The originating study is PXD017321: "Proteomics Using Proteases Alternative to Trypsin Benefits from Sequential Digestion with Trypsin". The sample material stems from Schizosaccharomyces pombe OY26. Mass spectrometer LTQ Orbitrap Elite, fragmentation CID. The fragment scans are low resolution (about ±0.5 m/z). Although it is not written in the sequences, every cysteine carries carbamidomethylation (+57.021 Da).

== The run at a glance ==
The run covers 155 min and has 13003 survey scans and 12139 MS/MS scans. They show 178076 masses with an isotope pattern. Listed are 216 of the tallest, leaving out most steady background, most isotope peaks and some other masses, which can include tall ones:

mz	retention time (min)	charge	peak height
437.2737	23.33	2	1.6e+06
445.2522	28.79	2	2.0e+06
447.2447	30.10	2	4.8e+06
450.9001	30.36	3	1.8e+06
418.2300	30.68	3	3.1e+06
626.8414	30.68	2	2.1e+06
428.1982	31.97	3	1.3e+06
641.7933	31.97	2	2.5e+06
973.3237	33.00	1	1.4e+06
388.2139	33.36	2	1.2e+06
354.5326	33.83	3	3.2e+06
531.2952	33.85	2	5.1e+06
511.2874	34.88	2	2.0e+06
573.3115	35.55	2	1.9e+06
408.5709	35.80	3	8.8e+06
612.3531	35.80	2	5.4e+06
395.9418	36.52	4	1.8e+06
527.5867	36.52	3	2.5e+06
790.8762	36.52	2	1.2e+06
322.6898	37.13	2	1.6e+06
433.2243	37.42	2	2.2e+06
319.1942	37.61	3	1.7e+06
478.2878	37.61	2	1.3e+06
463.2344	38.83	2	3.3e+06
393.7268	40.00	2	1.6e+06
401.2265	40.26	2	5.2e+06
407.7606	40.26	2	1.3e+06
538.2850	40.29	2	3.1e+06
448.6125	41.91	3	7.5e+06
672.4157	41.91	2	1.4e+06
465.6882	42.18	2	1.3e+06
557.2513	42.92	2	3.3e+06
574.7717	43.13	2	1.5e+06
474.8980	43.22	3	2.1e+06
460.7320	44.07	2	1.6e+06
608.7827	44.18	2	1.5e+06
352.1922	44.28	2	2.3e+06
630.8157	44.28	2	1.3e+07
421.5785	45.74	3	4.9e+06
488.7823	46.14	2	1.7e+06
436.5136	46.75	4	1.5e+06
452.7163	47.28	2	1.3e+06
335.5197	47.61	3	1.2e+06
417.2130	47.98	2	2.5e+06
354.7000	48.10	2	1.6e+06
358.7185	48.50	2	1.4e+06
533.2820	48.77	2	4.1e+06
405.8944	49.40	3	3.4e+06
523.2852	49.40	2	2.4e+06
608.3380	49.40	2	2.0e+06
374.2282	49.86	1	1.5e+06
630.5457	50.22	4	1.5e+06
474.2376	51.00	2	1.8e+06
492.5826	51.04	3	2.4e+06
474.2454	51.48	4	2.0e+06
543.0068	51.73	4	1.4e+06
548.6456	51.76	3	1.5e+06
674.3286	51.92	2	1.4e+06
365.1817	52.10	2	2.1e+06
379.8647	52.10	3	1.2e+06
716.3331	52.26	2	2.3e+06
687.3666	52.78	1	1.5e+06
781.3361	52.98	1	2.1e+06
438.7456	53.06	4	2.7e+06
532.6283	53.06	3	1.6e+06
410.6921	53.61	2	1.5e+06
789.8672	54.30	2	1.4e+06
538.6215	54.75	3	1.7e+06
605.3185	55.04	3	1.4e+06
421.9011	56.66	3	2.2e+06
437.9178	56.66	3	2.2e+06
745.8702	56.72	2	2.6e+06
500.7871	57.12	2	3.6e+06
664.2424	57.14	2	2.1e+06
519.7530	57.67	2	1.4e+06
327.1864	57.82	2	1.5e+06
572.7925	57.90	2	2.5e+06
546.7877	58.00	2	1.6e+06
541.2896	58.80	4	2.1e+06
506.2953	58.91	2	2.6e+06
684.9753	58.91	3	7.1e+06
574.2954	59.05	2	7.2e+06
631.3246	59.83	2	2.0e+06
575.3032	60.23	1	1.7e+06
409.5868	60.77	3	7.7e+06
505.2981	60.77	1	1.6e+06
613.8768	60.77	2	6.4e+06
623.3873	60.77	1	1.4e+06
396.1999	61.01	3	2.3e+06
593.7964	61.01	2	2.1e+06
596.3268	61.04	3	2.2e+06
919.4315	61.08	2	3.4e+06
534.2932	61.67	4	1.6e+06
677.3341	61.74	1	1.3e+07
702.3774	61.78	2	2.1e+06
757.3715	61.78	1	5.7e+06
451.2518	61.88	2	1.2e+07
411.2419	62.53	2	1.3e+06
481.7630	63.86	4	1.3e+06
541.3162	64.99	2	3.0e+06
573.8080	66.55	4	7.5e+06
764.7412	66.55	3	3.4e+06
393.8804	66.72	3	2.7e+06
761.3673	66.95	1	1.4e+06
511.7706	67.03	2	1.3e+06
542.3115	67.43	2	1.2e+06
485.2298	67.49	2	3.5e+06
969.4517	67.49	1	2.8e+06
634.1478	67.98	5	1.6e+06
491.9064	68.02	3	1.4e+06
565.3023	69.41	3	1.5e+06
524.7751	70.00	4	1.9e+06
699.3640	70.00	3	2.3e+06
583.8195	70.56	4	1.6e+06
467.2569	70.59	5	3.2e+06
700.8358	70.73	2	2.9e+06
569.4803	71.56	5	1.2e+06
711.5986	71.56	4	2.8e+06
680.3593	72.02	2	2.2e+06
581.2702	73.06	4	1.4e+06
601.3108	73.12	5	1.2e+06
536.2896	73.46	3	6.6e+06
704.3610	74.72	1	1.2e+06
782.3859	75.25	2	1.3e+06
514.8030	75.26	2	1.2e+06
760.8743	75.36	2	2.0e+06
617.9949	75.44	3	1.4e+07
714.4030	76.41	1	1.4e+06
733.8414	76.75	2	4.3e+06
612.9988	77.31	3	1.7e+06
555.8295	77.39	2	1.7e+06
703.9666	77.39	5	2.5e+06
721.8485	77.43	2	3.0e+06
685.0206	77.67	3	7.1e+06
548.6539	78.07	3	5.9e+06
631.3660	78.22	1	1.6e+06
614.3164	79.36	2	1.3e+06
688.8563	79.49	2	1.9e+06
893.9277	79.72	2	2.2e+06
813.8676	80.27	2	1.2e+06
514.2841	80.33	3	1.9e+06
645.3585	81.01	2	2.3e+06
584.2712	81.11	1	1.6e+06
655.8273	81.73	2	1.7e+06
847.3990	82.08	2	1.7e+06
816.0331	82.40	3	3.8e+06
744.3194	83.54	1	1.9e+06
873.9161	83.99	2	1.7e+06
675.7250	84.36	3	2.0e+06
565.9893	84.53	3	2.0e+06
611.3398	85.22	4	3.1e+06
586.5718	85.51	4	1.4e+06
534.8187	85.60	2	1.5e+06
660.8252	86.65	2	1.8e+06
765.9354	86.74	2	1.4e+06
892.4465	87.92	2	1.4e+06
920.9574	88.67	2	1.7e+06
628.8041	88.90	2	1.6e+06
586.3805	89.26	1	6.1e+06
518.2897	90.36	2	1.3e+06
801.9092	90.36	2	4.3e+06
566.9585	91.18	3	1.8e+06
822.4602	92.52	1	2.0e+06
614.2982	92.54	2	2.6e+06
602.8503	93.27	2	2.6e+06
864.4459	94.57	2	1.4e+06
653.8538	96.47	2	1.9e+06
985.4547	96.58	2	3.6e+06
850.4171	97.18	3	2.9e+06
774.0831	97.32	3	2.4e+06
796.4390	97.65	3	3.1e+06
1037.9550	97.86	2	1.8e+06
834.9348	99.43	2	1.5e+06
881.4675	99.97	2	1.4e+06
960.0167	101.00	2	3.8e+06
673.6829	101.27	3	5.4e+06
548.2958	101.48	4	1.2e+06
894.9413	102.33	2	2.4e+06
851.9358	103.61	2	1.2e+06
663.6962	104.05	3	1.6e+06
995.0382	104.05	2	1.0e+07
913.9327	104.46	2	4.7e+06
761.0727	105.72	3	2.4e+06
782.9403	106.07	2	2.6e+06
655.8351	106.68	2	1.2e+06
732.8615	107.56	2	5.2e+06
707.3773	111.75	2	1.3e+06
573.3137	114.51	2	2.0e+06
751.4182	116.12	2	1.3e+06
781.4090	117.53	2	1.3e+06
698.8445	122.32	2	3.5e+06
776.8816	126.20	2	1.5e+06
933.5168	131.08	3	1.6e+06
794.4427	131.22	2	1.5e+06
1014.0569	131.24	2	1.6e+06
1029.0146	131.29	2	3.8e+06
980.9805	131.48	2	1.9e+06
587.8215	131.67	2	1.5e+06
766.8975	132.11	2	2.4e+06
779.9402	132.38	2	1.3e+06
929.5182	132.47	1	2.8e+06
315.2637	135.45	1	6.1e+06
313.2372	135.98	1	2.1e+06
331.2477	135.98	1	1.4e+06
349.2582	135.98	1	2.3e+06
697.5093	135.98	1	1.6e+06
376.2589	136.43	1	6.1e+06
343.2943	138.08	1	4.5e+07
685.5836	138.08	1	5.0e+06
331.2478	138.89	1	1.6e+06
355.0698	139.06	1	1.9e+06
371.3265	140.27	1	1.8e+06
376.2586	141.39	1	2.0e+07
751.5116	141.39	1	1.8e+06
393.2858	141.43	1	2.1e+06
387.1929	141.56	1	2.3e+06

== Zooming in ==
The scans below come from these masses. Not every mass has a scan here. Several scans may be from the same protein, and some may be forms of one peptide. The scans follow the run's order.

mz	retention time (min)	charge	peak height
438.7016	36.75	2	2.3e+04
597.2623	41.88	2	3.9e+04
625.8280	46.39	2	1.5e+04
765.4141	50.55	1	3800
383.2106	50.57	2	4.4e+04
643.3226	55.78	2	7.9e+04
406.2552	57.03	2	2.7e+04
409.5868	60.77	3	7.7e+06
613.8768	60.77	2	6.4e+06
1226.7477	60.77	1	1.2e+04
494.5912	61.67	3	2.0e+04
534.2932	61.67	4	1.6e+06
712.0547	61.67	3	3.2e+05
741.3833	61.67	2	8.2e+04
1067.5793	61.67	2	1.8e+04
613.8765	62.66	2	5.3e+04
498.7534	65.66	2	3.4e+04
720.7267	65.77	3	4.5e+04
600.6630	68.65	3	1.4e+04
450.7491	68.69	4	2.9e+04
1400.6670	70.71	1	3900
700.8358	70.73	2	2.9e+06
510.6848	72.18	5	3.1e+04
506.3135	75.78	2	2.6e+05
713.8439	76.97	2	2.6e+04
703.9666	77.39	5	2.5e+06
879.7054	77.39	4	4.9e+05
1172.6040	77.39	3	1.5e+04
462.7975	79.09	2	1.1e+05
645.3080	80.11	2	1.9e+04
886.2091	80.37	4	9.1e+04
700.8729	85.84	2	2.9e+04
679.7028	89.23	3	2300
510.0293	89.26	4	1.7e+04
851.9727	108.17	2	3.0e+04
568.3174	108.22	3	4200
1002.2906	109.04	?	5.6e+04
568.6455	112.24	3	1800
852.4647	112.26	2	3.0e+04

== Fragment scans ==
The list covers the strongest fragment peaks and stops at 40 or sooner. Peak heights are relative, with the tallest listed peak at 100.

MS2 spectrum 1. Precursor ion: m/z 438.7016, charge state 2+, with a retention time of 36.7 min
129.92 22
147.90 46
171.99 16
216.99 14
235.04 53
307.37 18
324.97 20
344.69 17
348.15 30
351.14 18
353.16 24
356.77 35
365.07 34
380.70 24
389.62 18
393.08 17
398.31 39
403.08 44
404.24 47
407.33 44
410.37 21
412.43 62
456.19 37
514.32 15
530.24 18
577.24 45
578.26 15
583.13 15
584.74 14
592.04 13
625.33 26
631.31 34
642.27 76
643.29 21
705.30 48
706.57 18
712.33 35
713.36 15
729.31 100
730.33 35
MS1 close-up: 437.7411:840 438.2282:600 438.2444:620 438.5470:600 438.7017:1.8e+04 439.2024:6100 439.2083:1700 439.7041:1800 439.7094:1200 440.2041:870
Peptide call: GNQRWSE, probable, 95%
Peak identities: y1-H2O = 129.92, y1 = 147.90, b2 = 171.99, y2-H2O = 216.99, y2 = 235.04, y5^2 = 353.16, y6^2 = 410.37, b4 = 456.19, y4 = 577.24, y4+i = 578.26, b5-NH3 = 625.33, b5 = 642.27, b5+i = 643.29, y5 = 705.30, b6-NH3 = 712.33, b6-NH3+i = 713.36, b6 = 729.31, b6+i = 730.33

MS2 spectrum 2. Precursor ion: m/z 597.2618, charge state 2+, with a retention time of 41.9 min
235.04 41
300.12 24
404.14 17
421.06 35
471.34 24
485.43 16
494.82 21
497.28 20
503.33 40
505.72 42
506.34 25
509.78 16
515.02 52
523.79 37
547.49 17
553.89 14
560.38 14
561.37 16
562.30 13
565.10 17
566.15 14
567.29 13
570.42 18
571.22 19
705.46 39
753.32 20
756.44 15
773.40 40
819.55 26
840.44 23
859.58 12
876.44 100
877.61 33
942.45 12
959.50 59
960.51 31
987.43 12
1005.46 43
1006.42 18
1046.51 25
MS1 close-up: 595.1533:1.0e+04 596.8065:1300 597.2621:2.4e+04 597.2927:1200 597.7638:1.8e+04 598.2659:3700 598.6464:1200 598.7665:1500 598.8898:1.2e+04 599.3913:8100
Against scan 1, the neutral mass is about 317.12 Da heavier. The peaks in common include scan 1's y2 and y5. Moved by the same mass: scan 1's b4 to 773.40 (b7 here), b5 to 959.50 (b8 here), b6 to 1046.51 (b9 here).
Peptide call: STEGNQRWSE, secure, 99%
Peak identities: y2 = 235.04, b3-H2O = 300.12, y3-NH3 = 404.14, y3 = 421.06, y8^2 = 503.33, b9^2 = 523.79, y9^2 = 553.89, y4-NH3 = 560.38, y5 = 705.46, b7-NH3 = 756.44, b7 = 773.40, y6 = 819.55, y7 = 876.44, y7+i = 877.61, b8-NH3 = 942.45, b8 = 959.50, b8+i = 960.51, y8-H2O = 987.43, y8 = 1005.46, y8+i = 1006.42, b9 = 1046.51

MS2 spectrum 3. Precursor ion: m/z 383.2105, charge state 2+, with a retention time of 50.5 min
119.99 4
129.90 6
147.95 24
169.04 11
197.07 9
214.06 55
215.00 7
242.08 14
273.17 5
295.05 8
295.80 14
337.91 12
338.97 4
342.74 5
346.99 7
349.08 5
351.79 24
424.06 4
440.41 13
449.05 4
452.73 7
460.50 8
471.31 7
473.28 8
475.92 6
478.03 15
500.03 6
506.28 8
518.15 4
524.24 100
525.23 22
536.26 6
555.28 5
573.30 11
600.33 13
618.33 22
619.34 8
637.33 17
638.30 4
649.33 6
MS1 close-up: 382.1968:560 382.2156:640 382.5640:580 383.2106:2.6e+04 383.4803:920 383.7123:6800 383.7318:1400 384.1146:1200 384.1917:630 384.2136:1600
Peptide call: KIASAFE, secure, 98%
Peak identities: imm. F = 119.99, y1 = 147.95, a2 = 214.06, b2 = 242.08, y2 = 295.05, b5 = 471.31, y5 = 524.24, y5+i = 525.23, b6-H2O = 600.33, b6 = 618.33, y6 = 637.33, y6+i = 638.30

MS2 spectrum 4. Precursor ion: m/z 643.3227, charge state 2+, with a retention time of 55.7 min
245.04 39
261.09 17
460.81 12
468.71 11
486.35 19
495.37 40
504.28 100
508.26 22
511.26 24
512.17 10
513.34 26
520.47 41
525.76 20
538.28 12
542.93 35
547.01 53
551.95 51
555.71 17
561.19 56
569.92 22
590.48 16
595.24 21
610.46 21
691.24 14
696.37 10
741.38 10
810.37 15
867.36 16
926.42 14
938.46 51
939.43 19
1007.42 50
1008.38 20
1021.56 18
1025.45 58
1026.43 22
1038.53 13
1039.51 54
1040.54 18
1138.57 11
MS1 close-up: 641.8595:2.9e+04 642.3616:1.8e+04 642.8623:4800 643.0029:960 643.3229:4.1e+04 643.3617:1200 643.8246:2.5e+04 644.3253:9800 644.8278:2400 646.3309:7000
Peptide call: ALSHVSTGGGASLE, secure, 99%
Peak identities: y2 = 261.09, b5 = 508.26, b12^2 = 513.34, b13^2 = 569.92, y7 = 590.48, b6 = 595.24, y8 = 691.24, b7 = 696.37, b9 = 810.37, b10 = 867.36, b11 = 938.46, b11+i = 939.43, b12-H2O = 1007.42, b12-H2O+i = 1008.38, b12 = 1025.45, b12+i = 1026.43, b13 = 1138.57

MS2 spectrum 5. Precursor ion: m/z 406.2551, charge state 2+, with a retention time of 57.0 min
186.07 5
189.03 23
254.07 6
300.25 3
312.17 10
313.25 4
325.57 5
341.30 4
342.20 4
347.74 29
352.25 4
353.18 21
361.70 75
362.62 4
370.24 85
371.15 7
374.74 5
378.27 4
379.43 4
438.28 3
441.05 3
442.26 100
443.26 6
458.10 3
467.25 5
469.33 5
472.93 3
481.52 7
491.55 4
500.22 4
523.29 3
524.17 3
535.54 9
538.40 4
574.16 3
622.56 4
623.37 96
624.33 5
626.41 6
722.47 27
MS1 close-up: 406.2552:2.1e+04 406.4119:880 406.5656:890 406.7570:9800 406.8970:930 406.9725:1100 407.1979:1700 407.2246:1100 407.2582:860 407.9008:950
Peptide call: GKALPGVVA, secure, 99%
Peak identities: b2 = 186.07, y2 = 189.03, b7^2 = 312.17, a4 = 342.20, b4-H2O = 352.25, b4-NH3 = 353.18, b8^2 = 361.70, b4 = 370.24, b4+i = 371.15, y5 = 442.26, y5+i = 443.26, b5 = 467.25, b7 = 623.37, b7+i = 624.33, y7 = 626.41, b8 = 722.47

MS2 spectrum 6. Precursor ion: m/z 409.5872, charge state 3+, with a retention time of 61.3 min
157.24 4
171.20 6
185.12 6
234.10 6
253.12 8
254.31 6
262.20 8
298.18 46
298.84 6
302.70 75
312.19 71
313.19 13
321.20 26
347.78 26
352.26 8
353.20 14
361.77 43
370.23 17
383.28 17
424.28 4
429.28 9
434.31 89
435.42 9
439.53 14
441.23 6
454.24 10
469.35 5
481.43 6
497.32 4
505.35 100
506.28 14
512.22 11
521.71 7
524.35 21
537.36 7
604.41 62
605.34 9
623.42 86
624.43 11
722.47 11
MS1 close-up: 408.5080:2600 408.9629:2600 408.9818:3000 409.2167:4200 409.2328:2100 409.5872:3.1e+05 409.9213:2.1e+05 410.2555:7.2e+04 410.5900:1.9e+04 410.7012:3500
Compared with scan 5, the neutral mass is about 415.24 Da heavier. Recurring here: scan 5's b4, b7, b7^2, b8 and b8^2. Shifted by that mass: scan 5's y2 to 604.41 (y6 here).
Peptide call: GKALPGVVALSSK, secure, 99%
Peak identities: y6^2 = 302.70, b7^2 = 312.19, y3 = 321.20, y7^2 or b4-H2O = 352.26, b8^2 = 361.77, b4 = 370.23, y9^2 = 429.28, y4 = 434.31, y4+i = 435.42, b10^2 = 454.24, b11^2 = 497.32, y5 = 505.35, y5+i = 506.28, b6 = 524.35, y6 = 604.41, y6+i = 605.34, b7 = 623.42, b7+i = 624.43, b8 = 722.47

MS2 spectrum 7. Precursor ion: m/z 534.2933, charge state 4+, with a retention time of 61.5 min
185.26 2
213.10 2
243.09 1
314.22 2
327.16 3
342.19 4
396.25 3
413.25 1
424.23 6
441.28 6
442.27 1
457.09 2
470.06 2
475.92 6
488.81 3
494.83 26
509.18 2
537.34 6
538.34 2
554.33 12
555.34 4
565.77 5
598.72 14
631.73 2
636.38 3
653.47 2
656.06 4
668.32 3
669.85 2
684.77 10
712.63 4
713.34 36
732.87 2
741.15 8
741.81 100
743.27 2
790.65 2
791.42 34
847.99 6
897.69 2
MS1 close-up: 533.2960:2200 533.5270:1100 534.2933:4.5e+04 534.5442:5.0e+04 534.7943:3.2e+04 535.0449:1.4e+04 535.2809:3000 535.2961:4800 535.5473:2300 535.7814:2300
Peptide call: AGNVVIVGGGDTATVAKKYGKE, probable, 90%
Peak identities: a4 = 314.22, b4 = 342.19, b5-NH3 = 424.23, b5 = 441.28, b5+i = 442.27, y15^3 = 494.83, b6-NH3 = 537.34, b6-NH3+i = 538.34, b6 = 554.33, b6+i = 555.34, y11^2 or y18^3 = 598.72, b7-NH3 = 636.38, b7 = 653.47, y12^2 = 656.06, y13^2 = 684.77, y14^2 = 713.34, y15^2 = 741.81

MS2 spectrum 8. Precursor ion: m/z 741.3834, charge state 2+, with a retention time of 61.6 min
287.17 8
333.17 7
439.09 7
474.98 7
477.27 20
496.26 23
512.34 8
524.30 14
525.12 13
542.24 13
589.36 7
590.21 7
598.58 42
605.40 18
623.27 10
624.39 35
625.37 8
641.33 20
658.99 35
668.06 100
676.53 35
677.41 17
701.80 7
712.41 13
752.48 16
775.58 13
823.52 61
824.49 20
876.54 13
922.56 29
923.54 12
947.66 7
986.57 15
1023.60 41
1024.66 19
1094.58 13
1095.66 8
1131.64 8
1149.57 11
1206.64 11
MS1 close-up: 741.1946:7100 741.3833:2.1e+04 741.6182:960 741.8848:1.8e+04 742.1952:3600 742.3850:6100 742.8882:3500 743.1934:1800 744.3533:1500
Peptide call: GGGDTATVAKKYGKE, secure, 99%
Peak identities: b4 = 287.17, y3 = 333.17, y4 = 496.26, y9^2 = 512.34, b7-H2O = 542.24, y11-H2O^2 = 589.36, y11^2 = 598.58, y5 = 624.39, y5+i = 625.37, b8-H2O = 641.33, b14-H2O^2 = 658.99, b14^2 = 668.06, b9-H2O = 712.41, y6 = 752.48, y7 = 823.52, y7+i = 824.49, y8 = 922.56, y8+i = 923.54, b11 = 986.57, y9 = 1023.60, y9+i = 1024.66, y10 = 1094.58, y10+i = 1095.66, b12-H2O = 1131.64, b12 = 1149.57, b13 = 1206.64

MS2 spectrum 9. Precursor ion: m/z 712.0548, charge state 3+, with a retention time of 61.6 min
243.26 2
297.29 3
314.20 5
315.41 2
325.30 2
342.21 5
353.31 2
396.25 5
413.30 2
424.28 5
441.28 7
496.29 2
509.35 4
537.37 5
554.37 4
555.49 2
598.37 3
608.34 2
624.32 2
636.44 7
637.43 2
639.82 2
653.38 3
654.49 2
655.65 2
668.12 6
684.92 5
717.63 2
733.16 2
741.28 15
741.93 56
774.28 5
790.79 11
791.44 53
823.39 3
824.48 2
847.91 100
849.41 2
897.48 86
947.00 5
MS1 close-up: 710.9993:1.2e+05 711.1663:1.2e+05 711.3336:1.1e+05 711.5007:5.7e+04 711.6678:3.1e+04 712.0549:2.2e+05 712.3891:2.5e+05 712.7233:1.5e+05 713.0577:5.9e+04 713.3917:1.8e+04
The same neutral mass as scan 7, in a different charge state and at about the same time. The peaks in common include that scan's b4, b5, b6 and b7.
Peptide call: AGNVVIVGGGDTATVAKKYGKE, probable, 90%
Peak identities: a4 = 314.20, b4 = 342.21, b5-NH3 = 424.28, b5 = 441.28, y4 = 496.29, b6-NH3 = 537.37, b6 = 554.37, b6+i = 555.49, y5 = 624.32, b7-NH3 = 636.44, b7-NH3+i = 637.43, b7 = 653.38, b7+i = 654.49, y15^2 = 741.28, y16^2 = 790.79, y7 = 823.39, y17^2 = 847.91, y18^2 = 897.48

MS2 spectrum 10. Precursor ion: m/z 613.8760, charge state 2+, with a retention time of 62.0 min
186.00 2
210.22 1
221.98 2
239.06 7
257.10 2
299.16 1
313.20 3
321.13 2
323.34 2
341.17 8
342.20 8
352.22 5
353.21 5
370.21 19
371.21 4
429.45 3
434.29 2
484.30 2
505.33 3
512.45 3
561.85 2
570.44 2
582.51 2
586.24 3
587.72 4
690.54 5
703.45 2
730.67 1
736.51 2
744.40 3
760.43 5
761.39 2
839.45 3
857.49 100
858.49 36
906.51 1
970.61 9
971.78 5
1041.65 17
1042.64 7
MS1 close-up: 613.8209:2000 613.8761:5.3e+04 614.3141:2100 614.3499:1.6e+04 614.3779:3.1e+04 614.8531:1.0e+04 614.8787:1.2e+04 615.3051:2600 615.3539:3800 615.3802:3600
The same neutral mass as scan 6, at another charge. The peaks in common include scan 6's b4, y3, y4, y5 and y9^2.
Peptide call: GKALPGVVALSSK, secure, 99%
Peak identities: b2 = 186.00, b3-H2O = 239.06, b3 = 257.10, y3 = 321.13, a4 = 342.20, b4 = 370.21, b4+i = 371.21, y9^2 = 429.45, y4 = 434.29, y5 = 505.33, y11-H2O^2 = 512.45, y7 = 703.45, y8 = 760.43, y8+i = 761.39, y9-H2O = 839.45, y9 = 857.49, y9+i = 858.49, y10 = 970.61, y10+i = 971.78, y11 = 1041.65, y11+i = 1042.64

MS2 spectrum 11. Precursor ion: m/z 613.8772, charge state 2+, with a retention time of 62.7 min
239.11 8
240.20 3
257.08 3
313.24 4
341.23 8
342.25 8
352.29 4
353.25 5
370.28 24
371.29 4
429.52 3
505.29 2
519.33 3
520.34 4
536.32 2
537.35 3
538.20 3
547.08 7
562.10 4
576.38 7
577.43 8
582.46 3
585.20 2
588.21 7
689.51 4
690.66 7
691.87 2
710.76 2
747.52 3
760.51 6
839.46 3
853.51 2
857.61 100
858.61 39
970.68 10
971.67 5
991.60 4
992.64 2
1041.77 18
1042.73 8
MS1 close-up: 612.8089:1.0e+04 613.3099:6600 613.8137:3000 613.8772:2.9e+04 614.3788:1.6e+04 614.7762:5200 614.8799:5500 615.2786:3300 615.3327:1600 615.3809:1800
Same neutral mass as scan 6, at another charge. Shared peaks include that scan's b4, y5 and y9^2.
Peptide call: GKALPGVVALSSK, secure, 99%
Peak identities: b4-NH3 = 353.25, b4 = 370.28, b4+i = 371.29, y9^2 = 429.52, y5 = 505.29, y8 = 760.51, y9 = 857.61, y9+i = 858.61, y10 = 970.68, y10+i = 971.67, y11 = 1041.77, y11+i = 1042.73

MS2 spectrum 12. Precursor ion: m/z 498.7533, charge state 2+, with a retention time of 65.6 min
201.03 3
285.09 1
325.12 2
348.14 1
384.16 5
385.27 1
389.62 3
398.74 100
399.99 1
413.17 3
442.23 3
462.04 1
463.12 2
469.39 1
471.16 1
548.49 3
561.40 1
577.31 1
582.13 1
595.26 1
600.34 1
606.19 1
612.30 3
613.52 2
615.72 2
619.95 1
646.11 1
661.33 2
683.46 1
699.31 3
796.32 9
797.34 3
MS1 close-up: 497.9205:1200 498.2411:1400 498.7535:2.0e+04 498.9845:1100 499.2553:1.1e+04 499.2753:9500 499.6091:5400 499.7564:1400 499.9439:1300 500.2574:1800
Peptide call: LSPSIDVHE, secure, 99%
Peak identities: b2 = 201.03, y3 = 384.16, y7-H2O^2 = 389.62, y7^2 = 398.74, y8^2 = 442.23, y5 = 612.30, y6 = 699.31, y7 = 796.32, y7+i = 797.34

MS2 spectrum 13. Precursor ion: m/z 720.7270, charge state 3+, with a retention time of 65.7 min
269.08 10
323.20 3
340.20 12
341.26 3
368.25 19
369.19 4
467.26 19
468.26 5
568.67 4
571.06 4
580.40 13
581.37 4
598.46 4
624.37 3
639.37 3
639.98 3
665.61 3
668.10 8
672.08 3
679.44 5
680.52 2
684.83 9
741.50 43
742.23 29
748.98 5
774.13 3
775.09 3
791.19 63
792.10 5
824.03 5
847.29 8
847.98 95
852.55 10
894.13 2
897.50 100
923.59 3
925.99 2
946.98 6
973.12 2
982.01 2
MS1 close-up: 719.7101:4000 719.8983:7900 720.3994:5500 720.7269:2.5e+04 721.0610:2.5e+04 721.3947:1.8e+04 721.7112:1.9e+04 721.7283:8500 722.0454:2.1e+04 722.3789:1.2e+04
Peptide call: [Delta:H(2)C(2)]-AGNVVIVGGGDTATVAKKYGKE, uncertain, 40%; alternatively something unlisted, uncertain, 60%
Peak identities: b3 = 269.08, a4 or b7^2 = 340.20, b4 = 368.25, b4+i = 369.19, b5 = 467.26, b5+i = 468.26, b6 = 580.40, b6+i = 581.37, y5 = 624.37, b7 = 679.44, b7+i = 680.52, y13^2 = 684.83, y15^2 = 741.50, y16^2 = 791.19, b18-H2O^2 = 824.03, y17^2 = 847.29

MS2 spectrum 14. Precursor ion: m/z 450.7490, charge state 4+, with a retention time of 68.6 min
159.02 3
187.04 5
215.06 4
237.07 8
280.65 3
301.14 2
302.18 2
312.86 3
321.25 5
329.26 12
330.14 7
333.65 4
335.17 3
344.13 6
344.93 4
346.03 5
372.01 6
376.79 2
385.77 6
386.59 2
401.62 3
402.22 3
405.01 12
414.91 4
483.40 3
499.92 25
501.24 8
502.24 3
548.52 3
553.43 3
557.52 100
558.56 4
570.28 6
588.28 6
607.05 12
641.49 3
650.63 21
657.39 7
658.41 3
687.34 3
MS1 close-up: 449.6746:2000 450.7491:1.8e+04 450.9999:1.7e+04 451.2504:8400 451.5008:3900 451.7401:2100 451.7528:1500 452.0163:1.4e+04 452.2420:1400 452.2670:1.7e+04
Peptide call: GKDTVSVDVELPGVKKE, secure, 99%
Peak identities: b3 = 301.14, y6^2 = 329.26, b4 = 402.22, y11^3 = 405.01, y9^2 = 499.92, b5 = 501.24, b5+i = 502.24, y10^2 = 557.52, b6-H2O = 570.28, b6 = 588.28, y11^2 = 607.05, y12^2 = 650.63, y6 = 657.39, y6+i = 658.41, b7 = 687.34

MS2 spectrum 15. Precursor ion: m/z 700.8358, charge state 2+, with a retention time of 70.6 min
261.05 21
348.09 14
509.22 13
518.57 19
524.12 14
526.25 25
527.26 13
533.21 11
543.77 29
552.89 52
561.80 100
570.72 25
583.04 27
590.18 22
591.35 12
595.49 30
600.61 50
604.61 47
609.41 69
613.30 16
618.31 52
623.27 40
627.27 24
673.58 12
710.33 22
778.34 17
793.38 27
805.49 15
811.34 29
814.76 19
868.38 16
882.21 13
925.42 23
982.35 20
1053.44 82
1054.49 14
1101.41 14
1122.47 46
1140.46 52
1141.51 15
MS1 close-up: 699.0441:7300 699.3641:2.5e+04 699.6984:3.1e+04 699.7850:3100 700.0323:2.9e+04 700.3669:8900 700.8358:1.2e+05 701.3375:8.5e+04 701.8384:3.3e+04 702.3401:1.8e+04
Compared with scan 4, this peptide measures about 115.03 Da heavier. Recurring here: that scan's y2 and y7. Moved by the same mass: scan 4's b5 to 623.27 (b6 here), b6 to 710.33 (b7 here), b7 to 811.34 (b8 here), b9 to 925.42 (b10 here), b10 to 982.35 (b11 here).
Peptide call: DALSHVSTGGGASLE, secure, 99%
Peak identities: y2 = 261.05, y3 = 348.09, b5 = 524.12, y6 = 533.21, b13^2 = 570.72, y7 = 590.18, b6 = 623.27, b14^2 = 627.27, b7 = 710.33, y9 = 778.34, b8-H2O = 793.38, b8 = 811.34, b9 = 868.38, b10 = 925.42, b11 = 982.35, b12 = 1053.44, b12+i = 1054.49, y12 = 1101.41, b13-H2O = 1122.47, b13 = 1140.46, b13+i = 1141.51

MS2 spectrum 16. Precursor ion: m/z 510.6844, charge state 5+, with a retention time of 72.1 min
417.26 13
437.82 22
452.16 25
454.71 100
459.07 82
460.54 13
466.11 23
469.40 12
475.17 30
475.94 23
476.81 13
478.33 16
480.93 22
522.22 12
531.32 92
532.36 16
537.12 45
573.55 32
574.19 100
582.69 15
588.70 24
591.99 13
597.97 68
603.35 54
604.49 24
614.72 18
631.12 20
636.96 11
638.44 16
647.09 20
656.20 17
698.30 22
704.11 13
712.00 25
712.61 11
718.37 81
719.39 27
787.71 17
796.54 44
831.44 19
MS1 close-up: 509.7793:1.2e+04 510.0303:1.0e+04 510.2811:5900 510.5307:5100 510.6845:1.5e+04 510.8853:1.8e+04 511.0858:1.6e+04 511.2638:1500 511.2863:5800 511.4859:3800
Peptide call: RRFGSFSRTITIPAKIDADRIE, probable, 90%
Peak identities: y3 = 417.26, b12^3 = 475.17, b14^3 = 531.32, y5 = 603.35, b12^2 or b19^3 = 712.00, y6 = 718.37, y6+i = 719.39, y7 = 831.44

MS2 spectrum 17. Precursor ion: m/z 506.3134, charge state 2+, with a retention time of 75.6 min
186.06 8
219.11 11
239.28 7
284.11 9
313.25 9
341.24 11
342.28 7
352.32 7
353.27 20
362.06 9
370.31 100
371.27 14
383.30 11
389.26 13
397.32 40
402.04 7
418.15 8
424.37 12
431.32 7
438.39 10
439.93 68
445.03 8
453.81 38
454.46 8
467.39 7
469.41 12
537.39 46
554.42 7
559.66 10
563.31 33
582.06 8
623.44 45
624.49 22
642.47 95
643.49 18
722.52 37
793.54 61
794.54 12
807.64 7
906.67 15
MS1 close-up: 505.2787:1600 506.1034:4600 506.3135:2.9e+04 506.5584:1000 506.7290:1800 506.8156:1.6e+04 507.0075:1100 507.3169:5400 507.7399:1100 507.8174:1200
Compared with scan 5, this peptide measures about 200.12 Da heavier. The peaks in common include scan 5's b2, b4, b5, b7 and b8. Moved by the same mass: scan 5's y2 to 389.26 (y4 here), y5 to 642.47 (y7 here).
Peptide call: GKALPGVVALS, secure, 99%
Peak identities: b2 = 186.06, y2 = 219.11, b3-H2O = 239.28, b4-H2O = 352.32, b4-NH3 = 353.27, b4 = 370.31, y4 = 389.26, b9^2 = 397.32, b10^2 = 453.81, b5 = 467.39, b7 = 623.44, b7+i = 624.49, y7 = 642.47, y7+i = 643.49, b8 = 722.52, b9 = 793.54, b9+i = 794.54, b10 = 906.67

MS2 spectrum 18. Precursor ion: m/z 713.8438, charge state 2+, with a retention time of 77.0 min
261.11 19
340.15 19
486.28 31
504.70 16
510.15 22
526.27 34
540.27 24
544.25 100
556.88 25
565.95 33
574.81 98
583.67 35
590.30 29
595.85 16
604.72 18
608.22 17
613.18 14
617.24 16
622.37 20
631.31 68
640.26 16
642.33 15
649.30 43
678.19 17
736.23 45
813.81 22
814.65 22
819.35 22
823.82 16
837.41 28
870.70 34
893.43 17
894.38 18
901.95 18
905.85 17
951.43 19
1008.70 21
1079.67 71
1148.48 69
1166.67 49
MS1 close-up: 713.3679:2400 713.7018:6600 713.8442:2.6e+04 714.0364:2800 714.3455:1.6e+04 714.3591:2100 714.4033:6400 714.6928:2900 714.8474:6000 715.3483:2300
Relative to scan 15, this peptide measures about 26.02 Da heavier. Shared peaks include scan 15's y2 and y7. Shifted by that mass: that scan's b6 to 649.30, b7 to 736.23, b8 to 837.41, b9 to 894.38, b10 to 951.43.
Peptide call: [Delta:H(2)C(2)]-DALSHVSTGGGASLE, favoured, 80%; alternatively something unlisted, outside chance, 20%
Peak identities: y2 = 261.11, b11^2 = 504.70, b12^2 = 540.27, y7 = 590.30, b6-H2O = 631.31, b6 = 649.30, b7 = 736.23, b8-H2O = 819.35, b8 = 837.41, b9 = 894.38, b10 = 951.43, b13-H2O = 1148.48, b13 = 1166.67

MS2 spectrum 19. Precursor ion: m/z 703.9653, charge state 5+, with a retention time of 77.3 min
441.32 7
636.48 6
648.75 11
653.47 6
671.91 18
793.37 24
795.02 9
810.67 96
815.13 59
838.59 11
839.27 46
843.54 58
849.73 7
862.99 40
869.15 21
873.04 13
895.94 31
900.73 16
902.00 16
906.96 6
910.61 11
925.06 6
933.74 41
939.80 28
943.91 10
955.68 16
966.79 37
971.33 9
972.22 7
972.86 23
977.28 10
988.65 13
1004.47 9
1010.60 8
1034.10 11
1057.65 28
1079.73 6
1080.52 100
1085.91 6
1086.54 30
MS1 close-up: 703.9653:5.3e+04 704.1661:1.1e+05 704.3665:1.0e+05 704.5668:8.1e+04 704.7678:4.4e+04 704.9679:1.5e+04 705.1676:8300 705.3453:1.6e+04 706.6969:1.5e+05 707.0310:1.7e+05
Peptide call: AGNVVIVGGGDTATVAKKYGKEDALSHVSTGGGASLE, uncertain, 60%; alternatively something unlisted, uncertain, 40%
Peak identities: b5 = 441.32, b7-NH3 = 636.48, b7 = 653.47, y19^2 = 939.80

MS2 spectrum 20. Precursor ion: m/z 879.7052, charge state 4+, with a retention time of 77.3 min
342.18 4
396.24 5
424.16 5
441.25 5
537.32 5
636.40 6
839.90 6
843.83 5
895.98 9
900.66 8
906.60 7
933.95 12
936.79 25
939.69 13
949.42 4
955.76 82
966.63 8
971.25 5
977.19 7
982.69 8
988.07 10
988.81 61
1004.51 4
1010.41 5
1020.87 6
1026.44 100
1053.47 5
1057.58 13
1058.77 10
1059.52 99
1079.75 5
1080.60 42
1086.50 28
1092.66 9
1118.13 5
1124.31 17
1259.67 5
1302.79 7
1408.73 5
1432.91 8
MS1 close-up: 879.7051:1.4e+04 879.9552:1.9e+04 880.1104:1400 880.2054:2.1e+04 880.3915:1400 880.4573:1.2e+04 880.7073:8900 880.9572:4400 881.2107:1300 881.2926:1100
Peptide call: AGNVVIVGGGDTATVAKKYGKEDALSHVSTGGGASLE, uncertain, 60%; alternatively something unlisted, uncertain, 40%
Peak identities: b4 = 342.18, b5-NH3 = 424.16, b5 = 441.25, b6-NH3 = 537.32, b7-NH3 = 636.40, y19^2 = 939.69

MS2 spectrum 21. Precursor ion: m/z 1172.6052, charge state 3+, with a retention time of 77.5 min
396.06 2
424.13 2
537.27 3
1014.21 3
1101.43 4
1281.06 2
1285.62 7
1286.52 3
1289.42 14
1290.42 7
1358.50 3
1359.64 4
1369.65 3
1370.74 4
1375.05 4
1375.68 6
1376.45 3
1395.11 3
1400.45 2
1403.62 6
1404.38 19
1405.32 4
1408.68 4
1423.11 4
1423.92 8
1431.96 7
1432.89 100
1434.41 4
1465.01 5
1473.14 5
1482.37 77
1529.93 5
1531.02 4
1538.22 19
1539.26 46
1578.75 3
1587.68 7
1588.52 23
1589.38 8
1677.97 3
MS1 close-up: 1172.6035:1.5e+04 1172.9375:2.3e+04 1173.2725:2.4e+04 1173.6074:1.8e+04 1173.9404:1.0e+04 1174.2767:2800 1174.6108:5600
Peptide call: AGNVVIVGGGDTATVAKKYGKEDALSHVSTGGGASLE, probable, 90%
Peak identities: b5-NH3 = 424.13, b6-NH3 = 537.27, y12 = 1101.43, y14 = 1285.62, y14+i = 1286.52, y26^2 = 1289.42, b28^2 = 1369.65, y28^2 = 1375.05, y15 = 1400.45, y29^2 = 1403.62, y32^2 = 1538.22, y33-H2O^2 = 1578.75, y33^2 = 1587.68

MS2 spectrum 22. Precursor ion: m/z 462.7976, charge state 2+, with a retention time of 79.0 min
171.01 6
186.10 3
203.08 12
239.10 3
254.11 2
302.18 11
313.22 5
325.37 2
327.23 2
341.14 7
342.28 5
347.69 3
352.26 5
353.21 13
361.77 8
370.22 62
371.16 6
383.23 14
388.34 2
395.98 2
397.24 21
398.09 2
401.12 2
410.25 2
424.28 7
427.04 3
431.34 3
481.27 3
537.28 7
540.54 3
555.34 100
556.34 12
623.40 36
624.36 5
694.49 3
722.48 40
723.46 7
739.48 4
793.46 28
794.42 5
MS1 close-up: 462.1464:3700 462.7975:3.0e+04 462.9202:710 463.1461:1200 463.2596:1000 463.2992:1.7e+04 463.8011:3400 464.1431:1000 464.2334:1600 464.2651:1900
Relative to scan 17, the neutral mass is about 87.03 Da lighter. Recurring here: scan 17's b2, b4, b7, b8, b9 and b9^2. Shifted by that mass: that scan's y4 to 302.18 (y3 here), y7 to 555.34 (y6 here).
Peptide call: GKALPGVVAL, secure, 99%
Peak identities: b2 = 186.10, y2 = 203.08, b3-H2O = 239.10, y3 = 302.18, b4-H2O = 352.26, b4-NH3 = 353.21, b4 = 370.22, b4+i = 371.16, y4-H2O = 383.23, b9^2 = 397.24, y6-H2O = 537.28, y6 = 555.34, y6+i = 556.34, b7 = 623.40, b7+i = 624.36, a8 = 694.49, b8 = 722.48, b8+i = 723.46, y8 = 739.48, b9 = 793.46, b9+i = 794.42

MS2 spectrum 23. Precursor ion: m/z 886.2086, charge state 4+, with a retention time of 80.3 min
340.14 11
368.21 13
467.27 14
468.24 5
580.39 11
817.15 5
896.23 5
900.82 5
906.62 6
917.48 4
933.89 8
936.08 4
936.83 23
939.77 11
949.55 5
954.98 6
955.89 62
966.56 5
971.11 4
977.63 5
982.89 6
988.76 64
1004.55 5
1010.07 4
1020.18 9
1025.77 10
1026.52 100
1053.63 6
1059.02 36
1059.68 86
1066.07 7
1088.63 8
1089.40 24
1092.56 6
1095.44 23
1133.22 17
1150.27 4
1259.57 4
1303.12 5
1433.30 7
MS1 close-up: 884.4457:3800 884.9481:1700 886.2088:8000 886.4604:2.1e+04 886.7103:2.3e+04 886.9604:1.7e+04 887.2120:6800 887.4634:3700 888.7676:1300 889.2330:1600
Peptide call: [Delta:H(2)C(2)]-AGNVVIVGGGDTATVAKKYGKEDALSHVSTGGGASLE, outside chance, 35%; alternatively something unlisted, favoured, 65%
Peak identities: a4 or b7^2 = 340.14, b4 = 368.21, b5 = 467.27, b5+i = 468.24, b6 = 580.39, y28^3 = 917.48, b20-H2O^2 = 933.89, y19^2 = 939.77, y33^3 = 1059.02

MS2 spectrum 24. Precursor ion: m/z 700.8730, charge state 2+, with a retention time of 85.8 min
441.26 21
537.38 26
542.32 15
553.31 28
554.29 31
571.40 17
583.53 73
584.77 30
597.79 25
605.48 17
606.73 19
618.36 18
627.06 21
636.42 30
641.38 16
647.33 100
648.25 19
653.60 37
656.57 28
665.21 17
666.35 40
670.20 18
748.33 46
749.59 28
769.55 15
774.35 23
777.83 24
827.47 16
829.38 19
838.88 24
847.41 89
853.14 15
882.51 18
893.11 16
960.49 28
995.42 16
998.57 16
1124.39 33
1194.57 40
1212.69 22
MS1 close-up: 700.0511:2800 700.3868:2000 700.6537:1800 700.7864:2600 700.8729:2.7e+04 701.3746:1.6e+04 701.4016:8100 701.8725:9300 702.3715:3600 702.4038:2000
Peptide call: AGNVVIVGGGDTATVA, probable, 90%
Peak identities: b5 = 441.26, b6-NH3 = 537.38, b6 = 554.29, b7-NH3 = 636.42, y9 = 748.33, y10-H2O = 829.38, y10 = 847.41, y11 = 960.49, b14-H2O = 1194.57, b14 = 1212.69

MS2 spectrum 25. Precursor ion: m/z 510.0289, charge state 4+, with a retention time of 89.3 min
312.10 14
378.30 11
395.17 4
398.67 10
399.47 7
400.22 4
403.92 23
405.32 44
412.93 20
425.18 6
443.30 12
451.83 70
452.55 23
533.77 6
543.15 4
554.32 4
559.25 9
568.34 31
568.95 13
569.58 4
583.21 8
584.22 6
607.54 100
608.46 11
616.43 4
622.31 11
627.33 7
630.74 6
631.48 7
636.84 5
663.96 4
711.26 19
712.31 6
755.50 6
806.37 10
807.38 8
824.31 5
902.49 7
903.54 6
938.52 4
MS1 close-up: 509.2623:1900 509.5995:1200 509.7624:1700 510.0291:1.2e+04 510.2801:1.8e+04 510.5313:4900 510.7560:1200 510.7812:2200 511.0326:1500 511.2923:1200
Peptide call: [Acetyl]-MNHGTKIPVDPFRIIKE, secure, 99%
Peak identities: y10^3 = 405.32, b7^2 = 412.93, b3 = 425.18, y7^2 = 451.83, b8-H2O^2 or b8-NH3^2 = 452.55, y9^2 or b10-H2O^2 = 559.25, b10^2 = 568.34, b5 = 583.21, y10^2 = 607.54, y16^3 = 622.31, y11^2 = 663.96, b6 = 711.26, b6+i = 712.31, b7-H2O = 806.37, b7 = 824.31, y7 = 902.49

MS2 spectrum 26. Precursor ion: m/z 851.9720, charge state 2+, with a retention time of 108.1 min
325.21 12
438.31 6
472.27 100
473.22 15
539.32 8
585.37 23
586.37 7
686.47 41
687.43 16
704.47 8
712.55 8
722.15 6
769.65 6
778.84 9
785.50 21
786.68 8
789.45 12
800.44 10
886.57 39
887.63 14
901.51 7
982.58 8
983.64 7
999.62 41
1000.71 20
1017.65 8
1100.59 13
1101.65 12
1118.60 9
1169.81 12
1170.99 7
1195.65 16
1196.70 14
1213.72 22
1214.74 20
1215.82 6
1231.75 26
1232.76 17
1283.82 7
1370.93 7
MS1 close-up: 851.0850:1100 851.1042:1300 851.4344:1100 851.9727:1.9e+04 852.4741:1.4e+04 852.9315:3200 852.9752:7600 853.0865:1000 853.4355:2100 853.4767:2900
Peptide call: ANFSNGLLTVTLPKVE, secure, 99%
Peak identities: y4 = 472.27, y4+i = 473.22, y5 = 585.37, y5+i = 586.37, y6 = 686.47, y6+i = 687.43, b7 = 704.47, y7 = 785.50, y7+i = 786.68, a8 = 789.45, b8-NH3 = 800.44, y8 = 886.57, y8+i = 887.63, b9-NH3 = 901.51, y9-NH3 = 982.58, y9-NH3+i = 983.64, y9 = 999.62, y9+i = 1000.71, b10 = 1017.65, b11-H2O = 1100.59, b11 = 1118.60, y11 = 1169.81, y11+i = 1170.99, b12-H2O = 1213.72, b12-H2O+i = 1214.74, b12 = 1231.75, b12+i = 1232.76, y12 = 1283.82, y13 = 1370.93

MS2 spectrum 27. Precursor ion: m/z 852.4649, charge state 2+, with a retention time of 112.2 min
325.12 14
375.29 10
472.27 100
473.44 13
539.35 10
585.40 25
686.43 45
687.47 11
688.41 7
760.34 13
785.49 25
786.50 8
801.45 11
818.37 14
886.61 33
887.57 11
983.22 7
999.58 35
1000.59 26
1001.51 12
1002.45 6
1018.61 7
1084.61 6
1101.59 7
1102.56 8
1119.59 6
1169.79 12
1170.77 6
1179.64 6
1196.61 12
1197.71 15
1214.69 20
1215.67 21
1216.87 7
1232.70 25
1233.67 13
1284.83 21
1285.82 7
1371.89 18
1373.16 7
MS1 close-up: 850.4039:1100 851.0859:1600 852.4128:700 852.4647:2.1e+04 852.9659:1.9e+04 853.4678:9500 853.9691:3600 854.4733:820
Against scan 26, the neutral mass is about 0.99 Da heavier. Recurring here: scan 26's y4, y5, y6, y7, y8, y9 and y11.
Peptide call: ANFSN[Deamidated]GLLTVTLPKVE, probable, 95%
Peak identities: y3 = 375.29, y4 = 472.27, y4+i = 473.44, y5 = 585.40, y6 = 686.43, y6+i = 687.47, y7 = 785.49, y7+i = 786.50, b8-NH3 = 801.45, b8 = 818.37, y8 = 886.61, y8+i = 887.57, y9 = 999.58, b10 = 1018.61, b11-H2O = 1101.59, b11-NH3 = 1102.56, b11 = 1119.59, y11 = 1169.79, y11+i = 1170.77, b12-H2O = 1214.69, b12-NH3 = 1215.67, b12-NH3+i = 1216.87, b12 = 1232.70, b12+i = 1233.67, y12 = 1284.83, y12+i = 1285.82, y13 = 1371.89

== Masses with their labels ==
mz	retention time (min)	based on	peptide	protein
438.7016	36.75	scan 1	GNQRWSE	hsp16
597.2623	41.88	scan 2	STEGNQRWSE	hsp16
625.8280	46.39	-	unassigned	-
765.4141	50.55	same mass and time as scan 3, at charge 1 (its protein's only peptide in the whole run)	KIASAFE	rhp57 (rests on one peptide)
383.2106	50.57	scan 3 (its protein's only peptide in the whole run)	KIASAFE	rhp57 (rests on one peptide)
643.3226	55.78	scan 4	ALSHVSTGGGASLE	pgk1
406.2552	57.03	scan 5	GKALPGVVA	pgk1
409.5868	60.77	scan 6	GKALPGVVALSSK	pgk1
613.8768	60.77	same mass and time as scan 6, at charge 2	GKALPGVVALSSK	pgk1
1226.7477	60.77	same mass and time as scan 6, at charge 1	GKALPGVVALSSK	pgk1
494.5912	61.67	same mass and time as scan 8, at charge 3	GGGDTATVAKKYGKE	pgk1
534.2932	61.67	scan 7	AGNVVIVGGGDTATVAKKYGKE	pgk1
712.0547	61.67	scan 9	AGNVVIVGGGDTATVAKKYGKE	pgk1
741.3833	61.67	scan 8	GGGDTATVAKKYGKE	pgk1
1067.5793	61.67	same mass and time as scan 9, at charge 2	AGNVVIVGGGDTATVAKKYGKE	pgk1
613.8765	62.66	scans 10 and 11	GKALPGVVALSSK	pgk1
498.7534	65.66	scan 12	LSPSIDVHE	hsp16
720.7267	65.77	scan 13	[Delta:H(2)C(2)]-AGNVVIVGGGDTATVAKKYGKE (only a guess)	pgk1, if the peptide is right
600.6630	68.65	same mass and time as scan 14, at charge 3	GKDTVSVDVELPGVKKE	hsp16
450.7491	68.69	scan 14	GKDTVSVDVELPGVKKE	hsp16
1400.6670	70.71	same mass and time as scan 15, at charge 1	DALSHVSTGGGASLE	pgk1
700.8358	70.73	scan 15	DALSHVSTGGGASLE	pgk1
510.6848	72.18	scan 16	RRFGSFSRTITIPAKIDADRIE	hsp16
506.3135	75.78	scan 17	GKALPGVVALS	pgk1
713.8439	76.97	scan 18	[Delta:H(2)C(2)]-DALSHVSTGGGASLE (uncertain)	pgk1, if the peptide is right
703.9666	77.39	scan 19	AGNVVIVGGGDTATVAKKYGKEDALSHVSTGGGASLE (uncertain)	pgk1, if the peptide is right
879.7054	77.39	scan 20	AGNVVIVGGGDTATVAKKYGKEDALSHVSTGGGASLE (uncertain)	pgk1, if the peptide is right
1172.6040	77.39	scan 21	AGNVVIVGGGDTATVAKKYGKEDALSHVSTGGGASLE	pgk1
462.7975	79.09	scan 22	GKALPGVVAL	pgk1
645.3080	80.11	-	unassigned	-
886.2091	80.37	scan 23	[Delta:H(2)C(2)]-AGNVVIVGGGDTATVAKKYGKEDALSHVSTGGGASLE (only a guess)	pgk1, if the peptide is right
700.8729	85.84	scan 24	AGNVVIVGGGDTATVA	pgk1
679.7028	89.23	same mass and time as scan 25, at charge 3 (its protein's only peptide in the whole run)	[Acetyl]-MNHGTKIPVDPFRIIKE	gsk3 (rests on one peptide)
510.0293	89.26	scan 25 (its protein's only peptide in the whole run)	[Acetyl]-MNHGTKIPVDPFRIIKE	gsk3 (rests on one peptide)
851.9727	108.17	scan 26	ANFSNGLLTVTLPKVE	hsp16
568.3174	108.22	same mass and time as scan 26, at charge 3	ANFSNGLLTVTLPKVE	hsp16
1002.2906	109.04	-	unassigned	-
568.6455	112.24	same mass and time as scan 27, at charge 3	ANFSN[Deamidated]GLLTVTLPKVE	hsp16
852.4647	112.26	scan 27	ANFSN[Deamidated]GLLTVTLPKVE	hsp16

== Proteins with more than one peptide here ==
- Scans 1, 2, 12, 14, 16, 26 and 27: 6 peptides of Heat shock protein 16 (hsp16, O14368). These scans cover residues 35-60 and 85-132 of its 143 residues.
- Scans 4, 5, 6, 7, 8, 9, 10, 11, 15, 17, 21, 22 and 24: 10 peptides of Phosphoglycerate kinase (pgk1, O60101). These scans cover residues 362-398 and 402-414 of its 414 residues. Scans 13, 18, 19, 20 and 23 may belong here too.